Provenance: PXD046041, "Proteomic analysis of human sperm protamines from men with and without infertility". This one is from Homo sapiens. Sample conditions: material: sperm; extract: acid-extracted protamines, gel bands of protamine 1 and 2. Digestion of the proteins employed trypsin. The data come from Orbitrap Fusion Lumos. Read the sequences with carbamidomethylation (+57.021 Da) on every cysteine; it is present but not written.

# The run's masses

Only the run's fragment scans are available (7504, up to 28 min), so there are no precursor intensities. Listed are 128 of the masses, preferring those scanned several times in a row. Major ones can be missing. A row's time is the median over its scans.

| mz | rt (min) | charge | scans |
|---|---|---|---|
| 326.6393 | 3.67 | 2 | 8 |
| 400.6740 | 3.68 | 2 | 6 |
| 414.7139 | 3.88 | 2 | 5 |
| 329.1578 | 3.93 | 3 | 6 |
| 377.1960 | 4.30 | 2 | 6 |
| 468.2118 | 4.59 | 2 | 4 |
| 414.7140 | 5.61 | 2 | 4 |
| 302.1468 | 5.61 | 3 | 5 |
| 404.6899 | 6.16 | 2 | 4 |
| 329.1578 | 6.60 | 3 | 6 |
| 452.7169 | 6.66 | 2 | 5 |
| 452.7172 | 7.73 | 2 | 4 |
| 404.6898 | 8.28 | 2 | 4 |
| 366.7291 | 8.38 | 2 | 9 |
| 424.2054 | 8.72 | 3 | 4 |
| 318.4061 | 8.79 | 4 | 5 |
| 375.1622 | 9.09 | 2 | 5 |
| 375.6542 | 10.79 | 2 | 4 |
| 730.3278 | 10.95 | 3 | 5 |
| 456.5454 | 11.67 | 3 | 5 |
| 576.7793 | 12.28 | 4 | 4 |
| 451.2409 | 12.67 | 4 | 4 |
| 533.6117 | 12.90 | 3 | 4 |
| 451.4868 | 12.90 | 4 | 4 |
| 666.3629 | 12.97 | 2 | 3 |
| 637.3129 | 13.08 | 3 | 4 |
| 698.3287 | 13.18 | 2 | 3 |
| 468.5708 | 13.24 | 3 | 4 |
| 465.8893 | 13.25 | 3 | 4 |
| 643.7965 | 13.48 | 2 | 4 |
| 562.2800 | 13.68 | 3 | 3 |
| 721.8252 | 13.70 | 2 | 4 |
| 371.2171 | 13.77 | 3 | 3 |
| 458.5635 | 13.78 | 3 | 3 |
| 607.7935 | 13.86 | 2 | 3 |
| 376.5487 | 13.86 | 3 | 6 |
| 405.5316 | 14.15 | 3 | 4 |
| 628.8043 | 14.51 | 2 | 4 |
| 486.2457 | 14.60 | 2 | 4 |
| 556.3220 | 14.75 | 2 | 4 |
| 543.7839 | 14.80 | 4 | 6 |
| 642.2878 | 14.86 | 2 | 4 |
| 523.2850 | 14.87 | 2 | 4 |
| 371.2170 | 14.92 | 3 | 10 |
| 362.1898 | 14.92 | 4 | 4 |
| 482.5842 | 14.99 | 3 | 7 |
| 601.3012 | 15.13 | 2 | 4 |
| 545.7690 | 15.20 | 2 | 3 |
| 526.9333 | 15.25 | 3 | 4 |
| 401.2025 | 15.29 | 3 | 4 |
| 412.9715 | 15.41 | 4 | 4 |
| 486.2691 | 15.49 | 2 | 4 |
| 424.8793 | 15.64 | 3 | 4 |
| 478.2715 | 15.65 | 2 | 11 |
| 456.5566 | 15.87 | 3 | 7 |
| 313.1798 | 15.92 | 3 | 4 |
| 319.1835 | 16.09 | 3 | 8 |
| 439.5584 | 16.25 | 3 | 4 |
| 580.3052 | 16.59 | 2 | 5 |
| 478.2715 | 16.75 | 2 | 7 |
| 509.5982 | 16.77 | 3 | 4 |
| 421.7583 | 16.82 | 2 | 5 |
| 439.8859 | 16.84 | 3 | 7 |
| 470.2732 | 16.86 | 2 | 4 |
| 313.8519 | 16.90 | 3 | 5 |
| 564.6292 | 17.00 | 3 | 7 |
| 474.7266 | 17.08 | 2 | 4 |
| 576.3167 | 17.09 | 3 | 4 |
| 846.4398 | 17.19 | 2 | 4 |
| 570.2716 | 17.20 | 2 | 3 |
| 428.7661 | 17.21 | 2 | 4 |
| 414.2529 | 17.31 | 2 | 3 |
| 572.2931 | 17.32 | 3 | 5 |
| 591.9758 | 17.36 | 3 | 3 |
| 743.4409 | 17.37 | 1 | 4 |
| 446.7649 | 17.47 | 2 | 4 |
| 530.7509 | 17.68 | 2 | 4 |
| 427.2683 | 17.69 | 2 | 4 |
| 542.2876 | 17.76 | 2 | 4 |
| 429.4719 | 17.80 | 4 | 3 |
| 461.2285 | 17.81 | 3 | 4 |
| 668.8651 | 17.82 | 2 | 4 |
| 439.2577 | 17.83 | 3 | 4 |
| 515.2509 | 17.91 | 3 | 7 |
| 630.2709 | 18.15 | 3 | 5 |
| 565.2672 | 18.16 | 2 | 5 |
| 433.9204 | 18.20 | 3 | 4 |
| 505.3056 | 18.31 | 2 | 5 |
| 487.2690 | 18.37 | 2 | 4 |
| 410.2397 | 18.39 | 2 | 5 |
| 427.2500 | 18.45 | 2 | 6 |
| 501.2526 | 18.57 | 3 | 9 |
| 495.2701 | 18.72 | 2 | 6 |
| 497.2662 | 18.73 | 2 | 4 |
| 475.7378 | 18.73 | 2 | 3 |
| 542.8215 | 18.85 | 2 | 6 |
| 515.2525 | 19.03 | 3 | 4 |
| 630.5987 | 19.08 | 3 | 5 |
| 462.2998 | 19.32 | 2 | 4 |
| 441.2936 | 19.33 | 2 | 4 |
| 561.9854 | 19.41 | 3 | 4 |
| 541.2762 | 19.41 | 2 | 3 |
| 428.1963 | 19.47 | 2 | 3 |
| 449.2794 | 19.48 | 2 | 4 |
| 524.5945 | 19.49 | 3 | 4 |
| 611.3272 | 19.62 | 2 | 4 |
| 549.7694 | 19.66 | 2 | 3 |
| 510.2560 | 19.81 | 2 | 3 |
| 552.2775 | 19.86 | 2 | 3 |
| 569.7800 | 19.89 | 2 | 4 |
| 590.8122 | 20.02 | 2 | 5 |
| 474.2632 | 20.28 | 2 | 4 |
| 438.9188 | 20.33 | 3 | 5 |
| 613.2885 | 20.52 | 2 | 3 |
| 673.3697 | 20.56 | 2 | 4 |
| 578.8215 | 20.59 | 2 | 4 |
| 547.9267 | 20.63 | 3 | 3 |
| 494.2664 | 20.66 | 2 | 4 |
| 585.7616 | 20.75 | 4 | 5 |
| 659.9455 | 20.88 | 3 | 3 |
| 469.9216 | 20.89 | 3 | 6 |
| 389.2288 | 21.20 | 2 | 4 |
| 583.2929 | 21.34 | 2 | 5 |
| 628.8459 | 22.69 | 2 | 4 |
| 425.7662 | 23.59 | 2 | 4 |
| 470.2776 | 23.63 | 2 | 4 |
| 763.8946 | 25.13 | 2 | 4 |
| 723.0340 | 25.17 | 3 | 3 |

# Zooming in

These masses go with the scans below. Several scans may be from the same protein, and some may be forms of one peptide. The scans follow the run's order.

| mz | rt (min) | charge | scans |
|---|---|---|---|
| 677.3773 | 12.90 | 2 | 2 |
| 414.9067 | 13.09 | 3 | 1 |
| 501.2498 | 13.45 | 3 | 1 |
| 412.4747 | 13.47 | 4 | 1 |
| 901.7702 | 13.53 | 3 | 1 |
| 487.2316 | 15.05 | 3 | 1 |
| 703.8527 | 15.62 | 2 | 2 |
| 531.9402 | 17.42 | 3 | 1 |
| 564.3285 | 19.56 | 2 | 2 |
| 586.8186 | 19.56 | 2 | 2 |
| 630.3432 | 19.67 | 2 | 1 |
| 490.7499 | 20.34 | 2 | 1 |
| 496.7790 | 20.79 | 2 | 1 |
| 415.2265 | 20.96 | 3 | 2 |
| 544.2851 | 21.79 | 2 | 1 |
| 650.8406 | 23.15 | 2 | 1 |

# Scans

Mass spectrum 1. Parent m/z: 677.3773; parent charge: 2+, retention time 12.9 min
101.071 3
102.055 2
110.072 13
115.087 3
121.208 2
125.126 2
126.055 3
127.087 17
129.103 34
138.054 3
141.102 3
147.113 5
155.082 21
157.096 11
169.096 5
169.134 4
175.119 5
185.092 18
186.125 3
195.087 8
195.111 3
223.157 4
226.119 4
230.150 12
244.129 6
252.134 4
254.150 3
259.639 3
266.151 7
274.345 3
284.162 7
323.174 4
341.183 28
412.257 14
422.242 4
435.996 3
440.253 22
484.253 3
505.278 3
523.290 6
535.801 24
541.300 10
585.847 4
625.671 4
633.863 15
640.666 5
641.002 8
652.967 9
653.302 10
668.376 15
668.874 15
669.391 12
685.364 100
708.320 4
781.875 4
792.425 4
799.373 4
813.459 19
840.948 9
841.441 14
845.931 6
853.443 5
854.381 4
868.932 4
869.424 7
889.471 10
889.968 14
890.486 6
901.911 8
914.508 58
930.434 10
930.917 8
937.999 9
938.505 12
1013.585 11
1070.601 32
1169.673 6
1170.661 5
Best candidate: SPVGVTKPSPQTR
ID confidence: very high
From: IQ domain-containing protein N (IQCN, Q9H0B3)
Annotation: 685.36 [y6], 914.51 [y8], 1070.60 [y10], 341.18 [b4], 535.80 [y10^2], 440.25 [b5], 813.46 [y7], 185.09 [b2], 633.86 [y12^2], 668.87 [parent-NH3^2], 668.38 [parent-H2O^2], 412.26 [a5], 669.39 [b7], 230.15 [internal TK], 157.10 [a2], 1013.59 [y9], 541.30 [b6], 266.15 [b3-H2O], 284.16 [b3], 1169.67 [y11], 523.29 [b6-H2O], 175.12 [y1], 422.24 [b5-H2O], 323.17 [b4-H2O], 226.12 [internal PQ], 484.25 [y4-NH3], 254.15 [internal PVG], 101.07 [immonium Q]

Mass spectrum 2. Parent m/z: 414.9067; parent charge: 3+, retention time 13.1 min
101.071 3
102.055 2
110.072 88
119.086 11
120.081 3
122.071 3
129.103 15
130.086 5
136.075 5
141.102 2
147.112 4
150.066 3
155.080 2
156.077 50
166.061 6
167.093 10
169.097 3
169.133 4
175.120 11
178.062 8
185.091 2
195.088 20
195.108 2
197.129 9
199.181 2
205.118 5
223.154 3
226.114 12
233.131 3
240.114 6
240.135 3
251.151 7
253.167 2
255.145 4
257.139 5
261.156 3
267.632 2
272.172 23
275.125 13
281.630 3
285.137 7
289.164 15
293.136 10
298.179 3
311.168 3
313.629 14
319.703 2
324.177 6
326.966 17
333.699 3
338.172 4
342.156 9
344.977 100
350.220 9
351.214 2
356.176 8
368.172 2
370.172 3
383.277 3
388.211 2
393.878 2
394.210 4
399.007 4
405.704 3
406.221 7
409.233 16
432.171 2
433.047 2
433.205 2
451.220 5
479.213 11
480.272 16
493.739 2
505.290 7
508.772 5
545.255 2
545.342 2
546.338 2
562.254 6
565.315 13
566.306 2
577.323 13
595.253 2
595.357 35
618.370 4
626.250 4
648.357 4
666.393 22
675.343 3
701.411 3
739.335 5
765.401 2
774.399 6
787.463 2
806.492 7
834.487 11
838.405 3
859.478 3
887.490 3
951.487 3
Best candidate: LLRPDAPAHPR
ID confidence: very high
From: Cryptic family protein 1B (CFC1B, P0CG36) (or a close relative)
Annotation: 110.07 [immonium H], 595.36 [b5], 272.17 [y2], 666.39 [b6], 409.23 [y3], 480.27 [y4], 289.16 [y5^2], 565.32 [y10^2], 577.32 [y5], 175.12 [y1], 834.49 [b8], 806.49 [a8], 508.77 [y9^2], 205.12 [y3^2], 255.15 [y2-NH3], 648.36 [y6], 298.18 [b5^2], 333.70 [b6^2], 383.28 [b3], 240.14 [internal APA], 199.18 [a2]

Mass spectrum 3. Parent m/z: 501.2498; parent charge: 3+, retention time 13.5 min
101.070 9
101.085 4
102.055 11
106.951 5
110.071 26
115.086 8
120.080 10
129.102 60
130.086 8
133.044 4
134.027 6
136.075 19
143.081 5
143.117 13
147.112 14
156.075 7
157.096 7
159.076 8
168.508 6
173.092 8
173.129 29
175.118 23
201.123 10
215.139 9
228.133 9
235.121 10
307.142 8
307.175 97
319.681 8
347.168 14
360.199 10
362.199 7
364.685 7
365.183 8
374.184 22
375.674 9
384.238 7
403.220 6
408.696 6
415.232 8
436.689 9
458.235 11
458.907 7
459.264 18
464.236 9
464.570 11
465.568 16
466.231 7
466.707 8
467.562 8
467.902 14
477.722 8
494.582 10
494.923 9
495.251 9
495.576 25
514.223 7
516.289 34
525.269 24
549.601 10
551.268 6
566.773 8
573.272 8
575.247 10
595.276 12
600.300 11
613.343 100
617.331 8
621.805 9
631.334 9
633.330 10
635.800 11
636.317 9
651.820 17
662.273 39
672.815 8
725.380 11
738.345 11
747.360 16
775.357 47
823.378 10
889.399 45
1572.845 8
Best candidate: TSRDDSLNPGVQGR
ID confidence: very high
From: TP53-target gene 5 protein (TP53TG5, Q9Y2B4)
Annotation: 613.34 [y6], 307.18 [y6^2], 775.36 [b7], 889.40 [b8], 662.27 [b6], 516.29 [y5], 495.58 [parent-NH3^3], 175.12 [y1], 459.26 [y4], 747.36 [a7], 635.80 [b12^2], 360.20 [y3], 575.25 [b5], 101.07 [immonium Q], 495.25 [parent-H2O^3], 436.69 [b8-NH3^2]

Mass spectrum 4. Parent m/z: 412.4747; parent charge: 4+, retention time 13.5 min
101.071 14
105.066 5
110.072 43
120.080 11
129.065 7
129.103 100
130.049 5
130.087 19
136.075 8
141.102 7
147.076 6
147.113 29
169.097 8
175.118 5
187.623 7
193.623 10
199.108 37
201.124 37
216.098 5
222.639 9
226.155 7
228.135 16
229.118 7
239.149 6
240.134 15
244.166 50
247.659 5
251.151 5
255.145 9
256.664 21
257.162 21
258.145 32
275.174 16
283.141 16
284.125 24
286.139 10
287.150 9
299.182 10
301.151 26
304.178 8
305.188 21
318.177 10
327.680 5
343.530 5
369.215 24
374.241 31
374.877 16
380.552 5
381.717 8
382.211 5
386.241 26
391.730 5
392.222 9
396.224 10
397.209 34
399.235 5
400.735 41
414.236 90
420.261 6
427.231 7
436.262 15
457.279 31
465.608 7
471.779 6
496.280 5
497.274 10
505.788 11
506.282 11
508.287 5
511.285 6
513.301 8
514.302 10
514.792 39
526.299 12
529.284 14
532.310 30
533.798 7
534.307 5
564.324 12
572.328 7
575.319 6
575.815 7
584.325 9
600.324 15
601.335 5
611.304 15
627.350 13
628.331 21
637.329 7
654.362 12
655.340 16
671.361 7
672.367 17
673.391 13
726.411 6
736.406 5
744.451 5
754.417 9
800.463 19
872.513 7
Best candidate: none found

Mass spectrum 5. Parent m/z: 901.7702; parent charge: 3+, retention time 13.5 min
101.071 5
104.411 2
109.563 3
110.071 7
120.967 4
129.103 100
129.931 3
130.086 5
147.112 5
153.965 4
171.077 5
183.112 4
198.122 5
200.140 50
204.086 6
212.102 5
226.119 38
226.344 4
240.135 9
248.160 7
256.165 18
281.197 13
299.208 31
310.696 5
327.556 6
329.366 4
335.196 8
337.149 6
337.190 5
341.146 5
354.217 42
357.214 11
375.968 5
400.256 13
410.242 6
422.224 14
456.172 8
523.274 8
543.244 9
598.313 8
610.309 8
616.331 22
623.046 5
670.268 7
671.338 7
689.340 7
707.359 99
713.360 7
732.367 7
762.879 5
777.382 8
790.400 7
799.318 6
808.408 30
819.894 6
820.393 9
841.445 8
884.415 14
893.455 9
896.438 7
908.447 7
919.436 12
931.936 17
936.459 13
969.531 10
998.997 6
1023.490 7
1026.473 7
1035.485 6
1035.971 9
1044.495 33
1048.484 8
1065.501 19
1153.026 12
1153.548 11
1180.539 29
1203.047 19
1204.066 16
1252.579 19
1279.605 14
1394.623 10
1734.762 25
Best candidate: AKVTSEPQKPNEDVDEQTPSTSSTK
ID confidence: very high
From: Uncharacterized protein CXorf51A (CXorf51A, A0A1B0GTR3)
Annotation: 129.10 [y1-H2O], 707.36 [y7], 200.14 [b2], 226.12 [internal PQ], 1044.50 [y19^2], 299.21 [b3], 808.41 [y8], 1180.54 [y11], 1734.76 [y16], 616.33 [b6], 1252.58 [y23^2], 1203.05 [y22^2], 1065.50 [y10], 931.94 [y17^2], 884.42 [b16^2], 422.22 [y4], 1279.61 [y12], 936.46 [y9], 400.26 [b4], 281.20 [b3-H2O], 919.44 [y9-NH3], 969.53 [b9], 1394.62 [y13], 1035.97 [y19-NH3^2], 820.39 [b15^2 13C], 456.17 [internal PNED], 610.31 [y6], 598.31 [b6-H2O], 1048.48 [y10-NH3], 523.27 [y5], 841.45 [b8], 335.20 [y3], 670.27 [internal PNEDVD], 248.16 [y2], 790.40 [y8-H2O], 689.34 [y7-H2O], 1035.49 [y19-H2O^2], 819.89 [b15^2], 341.15 [internal PNE], 147.11 [y1], 212.10 [internal PN], 198.12 [internal PQ-CO], 101.07 [immonium Q], 130.09 [y1-NH3], 183.11 [b2-NH3]

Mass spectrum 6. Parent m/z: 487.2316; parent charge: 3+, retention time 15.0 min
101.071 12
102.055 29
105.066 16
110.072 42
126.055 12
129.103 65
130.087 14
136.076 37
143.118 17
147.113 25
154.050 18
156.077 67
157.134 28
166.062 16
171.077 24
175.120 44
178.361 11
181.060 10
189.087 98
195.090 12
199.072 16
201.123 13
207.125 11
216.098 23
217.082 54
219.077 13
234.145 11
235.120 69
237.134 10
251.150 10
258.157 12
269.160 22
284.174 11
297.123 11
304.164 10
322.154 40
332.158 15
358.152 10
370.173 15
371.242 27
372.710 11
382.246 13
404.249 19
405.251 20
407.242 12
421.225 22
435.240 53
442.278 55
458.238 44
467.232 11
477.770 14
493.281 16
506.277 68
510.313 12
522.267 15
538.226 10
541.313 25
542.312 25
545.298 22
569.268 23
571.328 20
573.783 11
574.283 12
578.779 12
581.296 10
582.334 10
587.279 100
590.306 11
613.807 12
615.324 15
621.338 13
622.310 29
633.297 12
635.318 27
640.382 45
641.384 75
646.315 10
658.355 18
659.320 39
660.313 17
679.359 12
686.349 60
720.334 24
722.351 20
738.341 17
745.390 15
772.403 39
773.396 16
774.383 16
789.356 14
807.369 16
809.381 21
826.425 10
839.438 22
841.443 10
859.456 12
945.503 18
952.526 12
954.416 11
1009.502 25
Best candidate: SEPHSLSSEALM[Oxidation]R
ID confidence: very high
From: Diablo IAP-binding mitochondrial protein (DIABLO, Q9NR28)
Annotation: 189.09 [a2], 506.28 [y4], 442.28 [y4-CH4SO], 217.08 [b2], 435.24 [y3], 175.12 [y1], 110.07 [immonium H], 322.15 [y2], 622.31 [y11^2], 102.06 [immonium E], 635.32 [y5], 371.24 [y3-CH4SO], 1009.50 [y9], 720.33 [b7-H2O], 809.38 [y7], 722.35 [y6], 945.50 [y9-CH4SO], 658.36 [y6-CH4SO], 738.34 [b7], 807.37 [b8-H2O], 199.07 [b2-H2O], 745.39 [y7-CH4SO], 522.27 [internal PHSLS], 258.16 [y2-CH4SO], 574.28 [y10^2 13C], 633.30 [b6-H2O], 573.78 [y10^2], 954.42 [b9], 590.31 [y11-CH4SO^2], 538.23 [b5]

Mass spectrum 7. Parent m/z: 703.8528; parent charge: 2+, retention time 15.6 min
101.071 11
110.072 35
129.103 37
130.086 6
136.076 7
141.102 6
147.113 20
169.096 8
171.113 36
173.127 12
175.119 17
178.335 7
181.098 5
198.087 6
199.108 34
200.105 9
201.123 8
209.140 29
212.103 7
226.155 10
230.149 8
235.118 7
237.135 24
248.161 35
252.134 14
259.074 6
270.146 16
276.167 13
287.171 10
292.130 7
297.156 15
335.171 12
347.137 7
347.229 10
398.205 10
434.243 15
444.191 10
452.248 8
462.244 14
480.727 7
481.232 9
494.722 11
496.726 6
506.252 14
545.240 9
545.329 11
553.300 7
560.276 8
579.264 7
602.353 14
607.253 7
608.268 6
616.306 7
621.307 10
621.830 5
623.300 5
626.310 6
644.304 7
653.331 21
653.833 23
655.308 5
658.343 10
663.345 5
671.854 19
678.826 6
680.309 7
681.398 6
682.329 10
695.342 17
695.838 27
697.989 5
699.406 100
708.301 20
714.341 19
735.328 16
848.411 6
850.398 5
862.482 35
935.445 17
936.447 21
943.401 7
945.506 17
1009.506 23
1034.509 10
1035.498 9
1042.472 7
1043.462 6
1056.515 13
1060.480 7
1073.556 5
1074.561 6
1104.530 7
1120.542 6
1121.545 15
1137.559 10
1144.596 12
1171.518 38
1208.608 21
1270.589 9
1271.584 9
Best candidate: TPAQM[Oxidation]YPGPTVTK
ID confidence: very high
From: IQ domain-containing protein N (IQCN, Q9H0B3)
Annotation: 699.41 [y7], 129.10 [y1-H2O], 171.11 [a2], 248.16 [y2], 199.11 [b2], 695.84 [parent-NH3^2 13C], 653.83 [y12^2 13C], 1009.51 [y9], 653.33 [y12^2], 1208.61 [y11], 147.11 [y1], 708.30 [b6], 671.85 [parent-CH4SO^2], 695.34 [parent-NH3^2], 945.51 [y9-CH4SO], 270.15 [b3], 297.16 [internal PAQ], 252.13 [b3-H2O], 602.35 [y6], 1144.60 [y11-CH4SO], 101.07 [immonium Q], 545.33 [y5], 1137.56 [y10], 398.21 [b4], 347.23 [y3], 444.19 [internal PAQM[Oxidation]], 545.24 [b5], 560.28 [y10-H2O^2], 230.15 [y2-H2O], 136.08 [immonium Y], 1060.48 [b10], 607.25 [internal PAQM[Oxidation]Y], 347.14 [internal AQM[Oxidation]], 644.30 [b6-CH4SO], 553.30 [internal PGPTVT], 680.31 [a6], 1042.47 [b10-H2O], 681.40 [y7-H2O], 1120.54 [y10-NH3], 1043.46 [b10-NH3], 130.09 [y1-NH3], 181.10 [b2-H2O]

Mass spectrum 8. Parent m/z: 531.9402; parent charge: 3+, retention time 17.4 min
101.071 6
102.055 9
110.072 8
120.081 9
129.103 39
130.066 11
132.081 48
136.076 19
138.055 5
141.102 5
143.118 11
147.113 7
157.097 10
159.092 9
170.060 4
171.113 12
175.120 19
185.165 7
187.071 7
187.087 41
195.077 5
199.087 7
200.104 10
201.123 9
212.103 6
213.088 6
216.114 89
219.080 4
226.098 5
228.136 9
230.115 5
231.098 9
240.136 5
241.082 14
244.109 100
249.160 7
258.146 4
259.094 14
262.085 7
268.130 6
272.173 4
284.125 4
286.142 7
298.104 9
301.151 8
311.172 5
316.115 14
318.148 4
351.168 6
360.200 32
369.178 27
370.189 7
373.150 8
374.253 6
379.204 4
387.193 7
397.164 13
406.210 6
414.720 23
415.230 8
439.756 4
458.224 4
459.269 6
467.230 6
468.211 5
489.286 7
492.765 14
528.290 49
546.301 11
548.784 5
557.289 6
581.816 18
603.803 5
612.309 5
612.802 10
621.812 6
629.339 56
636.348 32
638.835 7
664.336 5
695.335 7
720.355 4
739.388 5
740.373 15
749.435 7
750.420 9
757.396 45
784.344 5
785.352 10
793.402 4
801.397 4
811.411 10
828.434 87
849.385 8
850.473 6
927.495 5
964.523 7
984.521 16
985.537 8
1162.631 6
Best candidate: VAM[Oxidation]NPTNTIFDAKR
ID confidence: high
From: Heat shock-related 70 kDa protein 2 (HSPA2, P54652)
Annotation: 636.35 [y5], 175.12 [y1], 581.82 [y10^2], 171.11 [b2], 143.12 [a2], 120.08 [immonium F], 489.29 [y4], 749.44 [y6], 638.84 [y11^2], 964.52 [y8], 374.25 [y3], 850.47 [y7], 1162.63 [y10], 318.15 [b3]

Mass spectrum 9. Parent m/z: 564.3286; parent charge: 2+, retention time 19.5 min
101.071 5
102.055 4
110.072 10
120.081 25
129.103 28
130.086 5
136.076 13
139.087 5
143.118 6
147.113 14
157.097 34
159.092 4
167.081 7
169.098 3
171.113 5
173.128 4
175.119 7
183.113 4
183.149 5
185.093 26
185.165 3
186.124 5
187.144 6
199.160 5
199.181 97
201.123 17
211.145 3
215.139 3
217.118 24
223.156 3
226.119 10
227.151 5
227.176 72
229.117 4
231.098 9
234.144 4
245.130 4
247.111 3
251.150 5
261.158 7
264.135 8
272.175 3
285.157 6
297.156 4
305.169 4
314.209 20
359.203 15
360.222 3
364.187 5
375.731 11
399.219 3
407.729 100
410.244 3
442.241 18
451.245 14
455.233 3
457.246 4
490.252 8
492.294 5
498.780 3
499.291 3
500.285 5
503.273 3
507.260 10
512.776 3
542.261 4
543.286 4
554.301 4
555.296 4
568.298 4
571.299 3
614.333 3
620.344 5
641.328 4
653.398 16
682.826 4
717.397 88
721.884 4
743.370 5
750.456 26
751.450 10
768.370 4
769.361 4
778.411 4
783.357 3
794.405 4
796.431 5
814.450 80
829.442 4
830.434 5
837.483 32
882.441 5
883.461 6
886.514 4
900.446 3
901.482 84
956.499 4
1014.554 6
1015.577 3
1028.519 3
Best candidate: LLSPPIM[Oxidation]VNK
ID confidence: very high
From: IQ domain-containing protein N (IQCN, Q9H0B3)
Annotation: 407.73 [y7^2], 199.18 [a2], 717.40 [y6], 901.48 [y8], 814.45 [y7], 227.18 [b2], 157.10 [internal SP-CO], 837.48 [y8-CH4SO], 129.10 [y1-H2O], 185.09 [internal SP], 750.46 [y7-CH4SO], 314.21 [b3], 442.24 [y8-H2O^2], 201.12 [internal LS], 653.40 [y6-CH4SO], 359.20 [y6^2], 451.25 [y8^2], 147.11 [y1], 375.73 [y7-CH4SO^2], 507.26 [y4], 167.08 [internal SP-H2O], 261.16 [y2], 620.34 [y5], 130.09 [y1-NH3], 183.15 [internal PI-CO], 183.11 [internal LS-H2O], 173.13 [internal LS-CO], 554.30 [internal PPIM[Oxidation]V], 457.25 [internal PIM[Oxidation]V], 455.23 [internal PPIM[Oxidation]], 247.11 [internal M[Oxidation]V], 211.15 [internal PI], 399.22 [y7-NH3^2], 498.78 [y9-H2O^2], 360.22 [y3]

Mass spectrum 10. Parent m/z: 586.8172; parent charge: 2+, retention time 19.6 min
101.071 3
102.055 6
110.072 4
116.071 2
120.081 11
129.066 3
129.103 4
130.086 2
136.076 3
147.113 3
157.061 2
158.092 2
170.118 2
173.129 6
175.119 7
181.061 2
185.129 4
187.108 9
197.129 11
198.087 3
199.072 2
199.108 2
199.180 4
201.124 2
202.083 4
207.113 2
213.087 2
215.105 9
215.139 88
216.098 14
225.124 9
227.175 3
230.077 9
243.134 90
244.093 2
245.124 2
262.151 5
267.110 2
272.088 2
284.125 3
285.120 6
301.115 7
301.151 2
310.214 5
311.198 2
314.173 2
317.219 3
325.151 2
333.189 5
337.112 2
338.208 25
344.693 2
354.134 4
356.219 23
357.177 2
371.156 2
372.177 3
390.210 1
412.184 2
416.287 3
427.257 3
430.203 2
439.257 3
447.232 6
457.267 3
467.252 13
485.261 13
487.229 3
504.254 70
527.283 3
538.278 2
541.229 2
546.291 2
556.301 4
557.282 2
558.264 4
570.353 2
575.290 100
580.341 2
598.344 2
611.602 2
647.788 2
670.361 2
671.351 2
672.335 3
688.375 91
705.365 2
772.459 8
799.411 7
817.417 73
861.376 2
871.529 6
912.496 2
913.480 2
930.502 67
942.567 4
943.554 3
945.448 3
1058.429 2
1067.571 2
Best candidate: EILELAGNASR
ID confidence: very high
From: Histone H2A type 1-A (H2AC1, Q96QV6)
Annotation: 575.29 [y6], 688.38 [y7], 243.13 [b2], 215.14 [a2], 817.42 [y8], 504.25 [y5], 930.50 [y9], 338.21 [b3-H2O], 356.22 [b3], 467.25 [b4-H2O], 485.26 [b4], 225.12 [b2-H2O], 175.12 [y1], 799.41 [y8-H2O], 447.23 [y4], 102.06 [a1], 333.19 [y3], 262.15 [y2], 558.26 [y6-NH3], 185.13 [internal LA], 199.18 [internal IL-CO], 457.27 [a4], 227.18 [internal IL], 101.07 [internal AG-CO], 129.07 [internal AG], 487.23 [y5-NH3], 427.26 [internal LELA], 598.34 [b5], 314.17 [internal ELA], 671.35 [y7-NH3], 670.36 [y7-H2O], 580.34 [b5-H2O], 570.35 [a5], 430.20 [y4-NH3], 557.28 [y6-H2O], 245.12 [y2-NH3], 913.48 [y9-NH3], 344.69 [y7^2], 912.50 [y9-H2O], 158.09 [y1-NH3]

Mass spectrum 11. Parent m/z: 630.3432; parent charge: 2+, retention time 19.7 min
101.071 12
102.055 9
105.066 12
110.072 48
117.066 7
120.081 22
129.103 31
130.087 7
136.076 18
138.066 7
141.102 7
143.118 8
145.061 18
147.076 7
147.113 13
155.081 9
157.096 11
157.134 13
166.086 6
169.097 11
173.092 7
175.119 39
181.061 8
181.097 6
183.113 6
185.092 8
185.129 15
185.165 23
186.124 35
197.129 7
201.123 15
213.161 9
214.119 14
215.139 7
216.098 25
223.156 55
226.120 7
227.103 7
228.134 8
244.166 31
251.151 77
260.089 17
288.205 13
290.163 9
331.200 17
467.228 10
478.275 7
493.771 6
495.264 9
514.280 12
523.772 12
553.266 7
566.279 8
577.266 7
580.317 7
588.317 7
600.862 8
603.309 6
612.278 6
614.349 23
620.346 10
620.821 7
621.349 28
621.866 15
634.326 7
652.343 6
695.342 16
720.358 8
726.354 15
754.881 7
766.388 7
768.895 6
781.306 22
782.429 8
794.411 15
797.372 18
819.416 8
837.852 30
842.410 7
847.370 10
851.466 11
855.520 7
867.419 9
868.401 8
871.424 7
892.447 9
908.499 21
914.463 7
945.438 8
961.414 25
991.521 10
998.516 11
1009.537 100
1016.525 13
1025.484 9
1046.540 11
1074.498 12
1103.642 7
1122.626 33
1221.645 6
Best candidate: HLTGPLYFSPK
ID confidence: very high
From: ALK and LTK ligand 2 (ALKAL2, Q6UX46)
Annotation: 1009.54 [y9], 251.15 [b2], 223.16 [a2], 110.07 [immonium H], 1122.63 [y10], 244.17 [y2], 129.10 [y1-H2O], 621.35 [parent-H2O^2], 120.08 [immonium F], 908.50 [y8], 136.08 [immonium Y], 331.20 [y3], 147.11 [y1], 1016.53 [b9], 851.47 [y7], 998.52 [b9-H2O], 991.52 [y9-H2O], 782.43 [b7], 478.28 [y4], 130.09 [y1-NH3]

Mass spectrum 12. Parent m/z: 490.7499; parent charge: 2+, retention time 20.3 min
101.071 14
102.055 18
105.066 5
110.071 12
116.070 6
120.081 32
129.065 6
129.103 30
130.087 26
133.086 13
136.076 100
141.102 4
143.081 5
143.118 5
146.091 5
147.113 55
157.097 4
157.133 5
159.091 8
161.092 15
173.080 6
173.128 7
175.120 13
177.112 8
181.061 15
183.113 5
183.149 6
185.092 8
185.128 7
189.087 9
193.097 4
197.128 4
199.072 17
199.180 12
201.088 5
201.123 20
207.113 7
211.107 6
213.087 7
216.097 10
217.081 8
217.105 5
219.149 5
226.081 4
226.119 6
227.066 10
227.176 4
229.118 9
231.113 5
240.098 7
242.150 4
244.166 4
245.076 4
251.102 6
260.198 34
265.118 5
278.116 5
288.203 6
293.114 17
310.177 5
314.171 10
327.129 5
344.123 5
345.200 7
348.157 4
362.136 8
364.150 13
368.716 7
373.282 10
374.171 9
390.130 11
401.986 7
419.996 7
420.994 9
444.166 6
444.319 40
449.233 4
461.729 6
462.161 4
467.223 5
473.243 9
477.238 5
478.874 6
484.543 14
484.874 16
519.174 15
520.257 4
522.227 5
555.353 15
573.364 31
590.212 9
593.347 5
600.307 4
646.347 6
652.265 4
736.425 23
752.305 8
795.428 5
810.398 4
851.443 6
Best candidate: EDYEALIK
ID confidence: very high
From: Coiled-coil domain-containing protein 63 (CCDC63, Q8NA47) (or a close relative)
Annotation: 136.08 [immonium Y], 147.11 [y1], 444.32 [y4], 260.20 [y2], 573.36 [y5], 129.10 [y1-H2O], 130.09 [y1-NH3], 736.43 [y6], 102.06 [a1], 519.17 [b4-H2O], 555.35 [y5-H2O], 364.15 [internal YEA], 390.13 [b3-H2O], 227.07 [b2-H2O], 314.17 [internal EAL], 373.28 [y3], 590.21 [b5-H2O], 217.08 [a2], 368.72 [y6^2], 477.24 [internal YEAL], 245.08 [b2]

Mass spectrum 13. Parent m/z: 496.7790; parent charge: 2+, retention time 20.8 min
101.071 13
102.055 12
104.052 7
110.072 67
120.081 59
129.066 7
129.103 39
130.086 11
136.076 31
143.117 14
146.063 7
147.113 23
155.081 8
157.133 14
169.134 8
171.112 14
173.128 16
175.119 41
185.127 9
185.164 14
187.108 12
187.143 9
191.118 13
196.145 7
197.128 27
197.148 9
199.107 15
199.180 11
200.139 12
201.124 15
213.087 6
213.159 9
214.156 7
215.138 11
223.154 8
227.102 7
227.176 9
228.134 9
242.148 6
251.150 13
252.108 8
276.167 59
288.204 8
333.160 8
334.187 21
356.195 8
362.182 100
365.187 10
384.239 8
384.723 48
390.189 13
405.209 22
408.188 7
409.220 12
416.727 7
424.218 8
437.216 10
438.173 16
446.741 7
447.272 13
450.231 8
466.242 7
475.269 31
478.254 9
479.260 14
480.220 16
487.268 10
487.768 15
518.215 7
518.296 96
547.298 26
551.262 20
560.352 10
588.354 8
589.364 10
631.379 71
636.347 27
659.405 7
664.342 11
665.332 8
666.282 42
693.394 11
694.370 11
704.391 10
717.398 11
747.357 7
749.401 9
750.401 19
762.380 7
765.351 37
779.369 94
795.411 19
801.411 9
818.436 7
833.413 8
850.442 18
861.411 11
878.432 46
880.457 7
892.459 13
Best candidate: [Gln->pyro-Glu]-QIHILETR
ID confidence: very high
From: Coiled-coil domain-containing protein 63 (CCDC63, Q8NA47)
Annotation: 362.18 [b3], 518.30 [y4], 631.38 [y5], 110.07 [immonium H], 276.17 [y2], 384.72 [y6^2], 175.12 [y1], 475.27 [b4], 197.13 [a2], 405.21 [y3], 334.19 [a3], 487.77 [parent-H2O^2], 101.07 [immonium Q], 447.27 [a4], 102.06 [immonium E], 717.40 [b6], 801.41 [b7-NH3], 588.35 [b5], 818.44 [b7]

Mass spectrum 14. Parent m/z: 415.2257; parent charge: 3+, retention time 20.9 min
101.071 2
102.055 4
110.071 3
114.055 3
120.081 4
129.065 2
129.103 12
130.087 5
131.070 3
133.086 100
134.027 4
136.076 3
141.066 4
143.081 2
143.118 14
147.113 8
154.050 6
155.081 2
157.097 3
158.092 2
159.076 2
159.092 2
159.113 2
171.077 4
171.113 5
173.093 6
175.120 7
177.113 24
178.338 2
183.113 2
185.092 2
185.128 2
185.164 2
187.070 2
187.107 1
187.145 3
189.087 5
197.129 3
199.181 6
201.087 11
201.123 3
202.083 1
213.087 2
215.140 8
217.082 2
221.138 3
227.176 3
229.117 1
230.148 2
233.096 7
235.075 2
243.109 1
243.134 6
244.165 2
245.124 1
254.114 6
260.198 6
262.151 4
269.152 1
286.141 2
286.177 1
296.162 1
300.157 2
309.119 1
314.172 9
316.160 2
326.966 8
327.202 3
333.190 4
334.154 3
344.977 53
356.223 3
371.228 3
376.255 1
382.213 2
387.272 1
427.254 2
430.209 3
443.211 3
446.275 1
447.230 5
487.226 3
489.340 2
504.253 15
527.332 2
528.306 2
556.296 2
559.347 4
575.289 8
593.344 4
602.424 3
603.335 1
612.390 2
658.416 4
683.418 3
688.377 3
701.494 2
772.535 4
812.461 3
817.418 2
Against scan 10, this peptide measures about 71.04 Da heavier. Recurring here: that scan's y1, y2, y3, y4, y5, y6, y7 and y8. Moved by the same mass: scan 10's b2 to 314.17 (b3 here), b3 to 427.25 (b4 here), b4 to 556.30 (b5 here).
Best candidate: AEILELAGNASR
ID confidence: very high
From: Histone H2A type 1-A (H2AC1, Q96QV6)
Annotation: 504.25 [y5], 201.09 [b2], 314.17 [b3], 575.29 [y6], 175.12 [y1], 173.09 [a2], 447.23 [y4], 102.06 [immonium E], 333.19 [y3], 262.15 [y2], 430.21 [y4-NH3], 688.38 [y7], 487.23 [y5-NH3], 427.25 [b4], 158.09 [y1-NH3], 556.30 [b5], 817.42 [y8], 316.16 [y3-NH3], 528.31 [a5], 286.18 [a3], 296.16 [b3-H2O], 245.12 [y2-NH3]

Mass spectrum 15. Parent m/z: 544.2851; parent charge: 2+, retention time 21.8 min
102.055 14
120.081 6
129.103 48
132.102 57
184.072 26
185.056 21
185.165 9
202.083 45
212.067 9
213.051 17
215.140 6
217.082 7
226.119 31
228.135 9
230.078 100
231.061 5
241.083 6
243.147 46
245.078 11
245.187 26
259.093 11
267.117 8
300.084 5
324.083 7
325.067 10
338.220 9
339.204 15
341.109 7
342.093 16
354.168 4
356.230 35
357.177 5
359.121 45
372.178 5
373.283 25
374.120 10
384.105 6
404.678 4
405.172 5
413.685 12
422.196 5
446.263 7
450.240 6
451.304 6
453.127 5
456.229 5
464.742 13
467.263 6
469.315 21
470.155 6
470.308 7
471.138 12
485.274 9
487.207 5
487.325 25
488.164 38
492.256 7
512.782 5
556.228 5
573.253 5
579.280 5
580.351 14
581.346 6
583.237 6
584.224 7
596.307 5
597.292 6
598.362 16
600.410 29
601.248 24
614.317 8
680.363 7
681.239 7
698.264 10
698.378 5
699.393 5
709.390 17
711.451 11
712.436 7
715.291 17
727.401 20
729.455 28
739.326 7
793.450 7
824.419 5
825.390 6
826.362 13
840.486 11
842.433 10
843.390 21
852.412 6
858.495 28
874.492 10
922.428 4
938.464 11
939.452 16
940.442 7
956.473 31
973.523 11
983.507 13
Best candidate: NDEELNKLL
ID confidence: very high
From: Histone H2A type 1-A (H2AC1, Q96QV6) (or a close relative)
Annotation: 230.08 [b2], 132.10 [y1], 243.15 [internal NK], 359.12 [b3], 202.08 [a2], 488.16 [b4], 356.23 [internal LNK], 956.47 [b8], 600.41 [y5], 729.46 [y6], 858.50 [y7], 245.19 [y2], 487.33 [y4], 373.28 [y3], 601.25 [b5], 469.32 [y4-H2O], 843.39 [b7], 715.29 [b6], 213.05 [b2-NH3], 342.09 [b3-NH3], 939.45 [b8-NH3], 102.06 [immonium E], 826.36 [b7-NH3], 413.69 [b7-NH3^2], 471.14 [b4-NH3], 245.08 [internal DE], 259.09 [internal EE], 840.49 [y7-H2O], 973.52 [y8], 938.46 [b8-H2O], 374.12 [internal DEE], 698.26 [b6-NH3], 212.07 [b2-H2O], 485.27 [internal ELNK], 228.14 [internal LN], 584.22 [b5-NH3], 341.11 [b3-H2O], 217.08 [internal DE-CO], 470.16 [b4-H2O], 241.08 [internal EE-H2O], 583.24 [b5-H2O], 372.18 [internal EEL], 422.20 [b7^2], 357.18 [internal ELN], 573.25 [a5], 487.21 [internal DEEL], 354.17 [internal EEL-H2O]

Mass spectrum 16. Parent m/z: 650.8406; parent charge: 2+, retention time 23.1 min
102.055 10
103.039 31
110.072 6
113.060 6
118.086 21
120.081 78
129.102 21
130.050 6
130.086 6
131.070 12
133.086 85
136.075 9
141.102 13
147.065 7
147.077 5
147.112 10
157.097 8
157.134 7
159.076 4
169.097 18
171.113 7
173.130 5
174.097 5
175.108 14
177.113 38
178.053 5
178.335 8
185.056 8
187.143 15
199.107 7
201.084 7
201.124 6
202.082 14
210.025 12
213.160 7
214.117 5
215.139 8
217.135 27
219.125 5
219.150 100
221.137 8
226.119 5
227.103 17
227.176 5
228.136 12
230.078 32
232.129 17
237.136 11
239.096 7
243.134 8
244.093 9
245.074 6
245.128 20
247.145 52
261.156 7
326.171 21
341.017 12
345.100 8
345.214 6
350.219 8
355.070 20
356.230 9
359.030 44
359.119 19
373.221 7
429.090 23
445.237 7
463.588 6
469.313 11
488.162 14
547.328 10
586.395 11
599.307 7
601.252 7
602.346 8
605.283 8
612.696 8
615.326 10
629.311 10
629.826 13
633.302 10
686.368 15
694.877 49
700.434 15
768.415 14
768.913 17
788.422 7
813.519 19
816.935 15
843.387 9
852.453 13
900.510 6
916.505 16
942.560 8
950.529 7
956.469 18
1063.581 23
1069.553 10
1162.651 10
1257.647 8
Compared with scan 15, this peptide measures about 213.11 Da heavier. The peaks in common include that scan's b2, b3, b4, b5, b7 and b8. Shifted by that mass: scan 15's y1 to 345.21 (y4 here), y3 to 586.40 (y6 here), y4 to 700.43 (y7 here), y5 to 813.52 (y8 here), y6 to 942.56 (y9 here).
Best candidate: NDEELNKLLGGV
ID confidence: very high
From: Histone H2A type 1-A (H2AC1, Q96QV6) (or a close relative)
Annotation: 230.08 [b2], 118.09 [y1], 813.52 [y8], 359.12 [b3], 956.47 [b8], 232.13 [y3], 700.43 [y7], 488.16 [b4], 202.08 [a2], 175.11 [y2], 586.40 [y6], 1069.55 [b9], 102.06 [immonium E], 843.39 [b7], 942.56 [y9], 157.10 [y2-H2O], 601.25 [b5], 345.21 [y4], 214.12 [y3-H2O]

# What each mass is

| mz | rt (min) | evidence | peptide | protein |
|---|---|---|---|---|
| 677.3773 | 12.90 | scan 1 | SPVGVTKPSPQTR | IQCN |
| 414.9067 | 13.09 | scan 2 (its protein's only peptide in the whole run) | LLRPDAPAHPR | CFC1B (or a close relative) (rests on one peptide) |
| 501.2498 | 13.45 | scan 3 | TSRDDSLNPGVQGR | TP53TG5 |
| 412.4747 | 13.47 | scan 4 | unlabelled | - |
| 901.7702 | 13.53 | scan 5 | AKVTSEPQKPNEDVDEQTPSTSSTK | CXorf51A |
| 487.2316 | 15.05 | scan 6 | SEPHSLSSEALM[Oxidation]R | DIABLO |
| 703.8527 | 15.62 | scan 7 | TPAQM[Oxidation]YPGPTVTK | IQCN |
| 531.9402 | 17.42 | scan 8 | VAM[Oxidation]NPTNTIFDAKR | HSPA2 |
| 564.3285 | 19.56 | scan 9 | LLSPPIM[Oxidation]VNK | IQCN |
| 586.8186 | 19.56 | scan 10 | EILELAGNASR | H2AC1 |
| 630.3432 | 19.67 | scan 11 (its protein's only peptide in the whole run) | HLTGPLYFSPK | ALKAL2 (rests on one peptide) |
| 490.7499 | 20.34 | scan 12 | EDYEALIK | CCDC63 (or a close relative) |
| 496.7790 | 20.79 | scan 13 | [Gln->pyro-Glu]-QIHILETR | CCDC63 |
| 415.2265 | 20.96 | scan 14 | AEILELAGNASR | H2AC1 |
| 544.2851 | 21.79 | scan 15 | NDEELNKLL | H2AC1 (or a close relative) |
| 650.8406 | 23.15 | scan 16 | NDEELNKLLGGV | H2AC1 (or a close relative) |

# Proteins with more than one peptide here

- Scans 1, 7 and 9: 3 peptides of IQ domain-containing protein N (IQCN, Q9H0B3). These scans cover residues 181-190, 377-389 and 484-496 of its 1180 residues.
- Scans 10, 14, 15 and 16: 4 peptides of Histone H2A type 1-A (H2AC1, Q96QV6). These scans cover residues 61-72 and 90-101 of its 131 residues. 2 of the peptides could also come from a close relative.
- Scans 12 and 13: 2 peptides of Coiled-coil domain-containing protein 63 (CCDC63, Q8NA47). These scans cover residues 104-111 and 153-160 of its 563 residues. 1 of the peptides could also come from a close relative.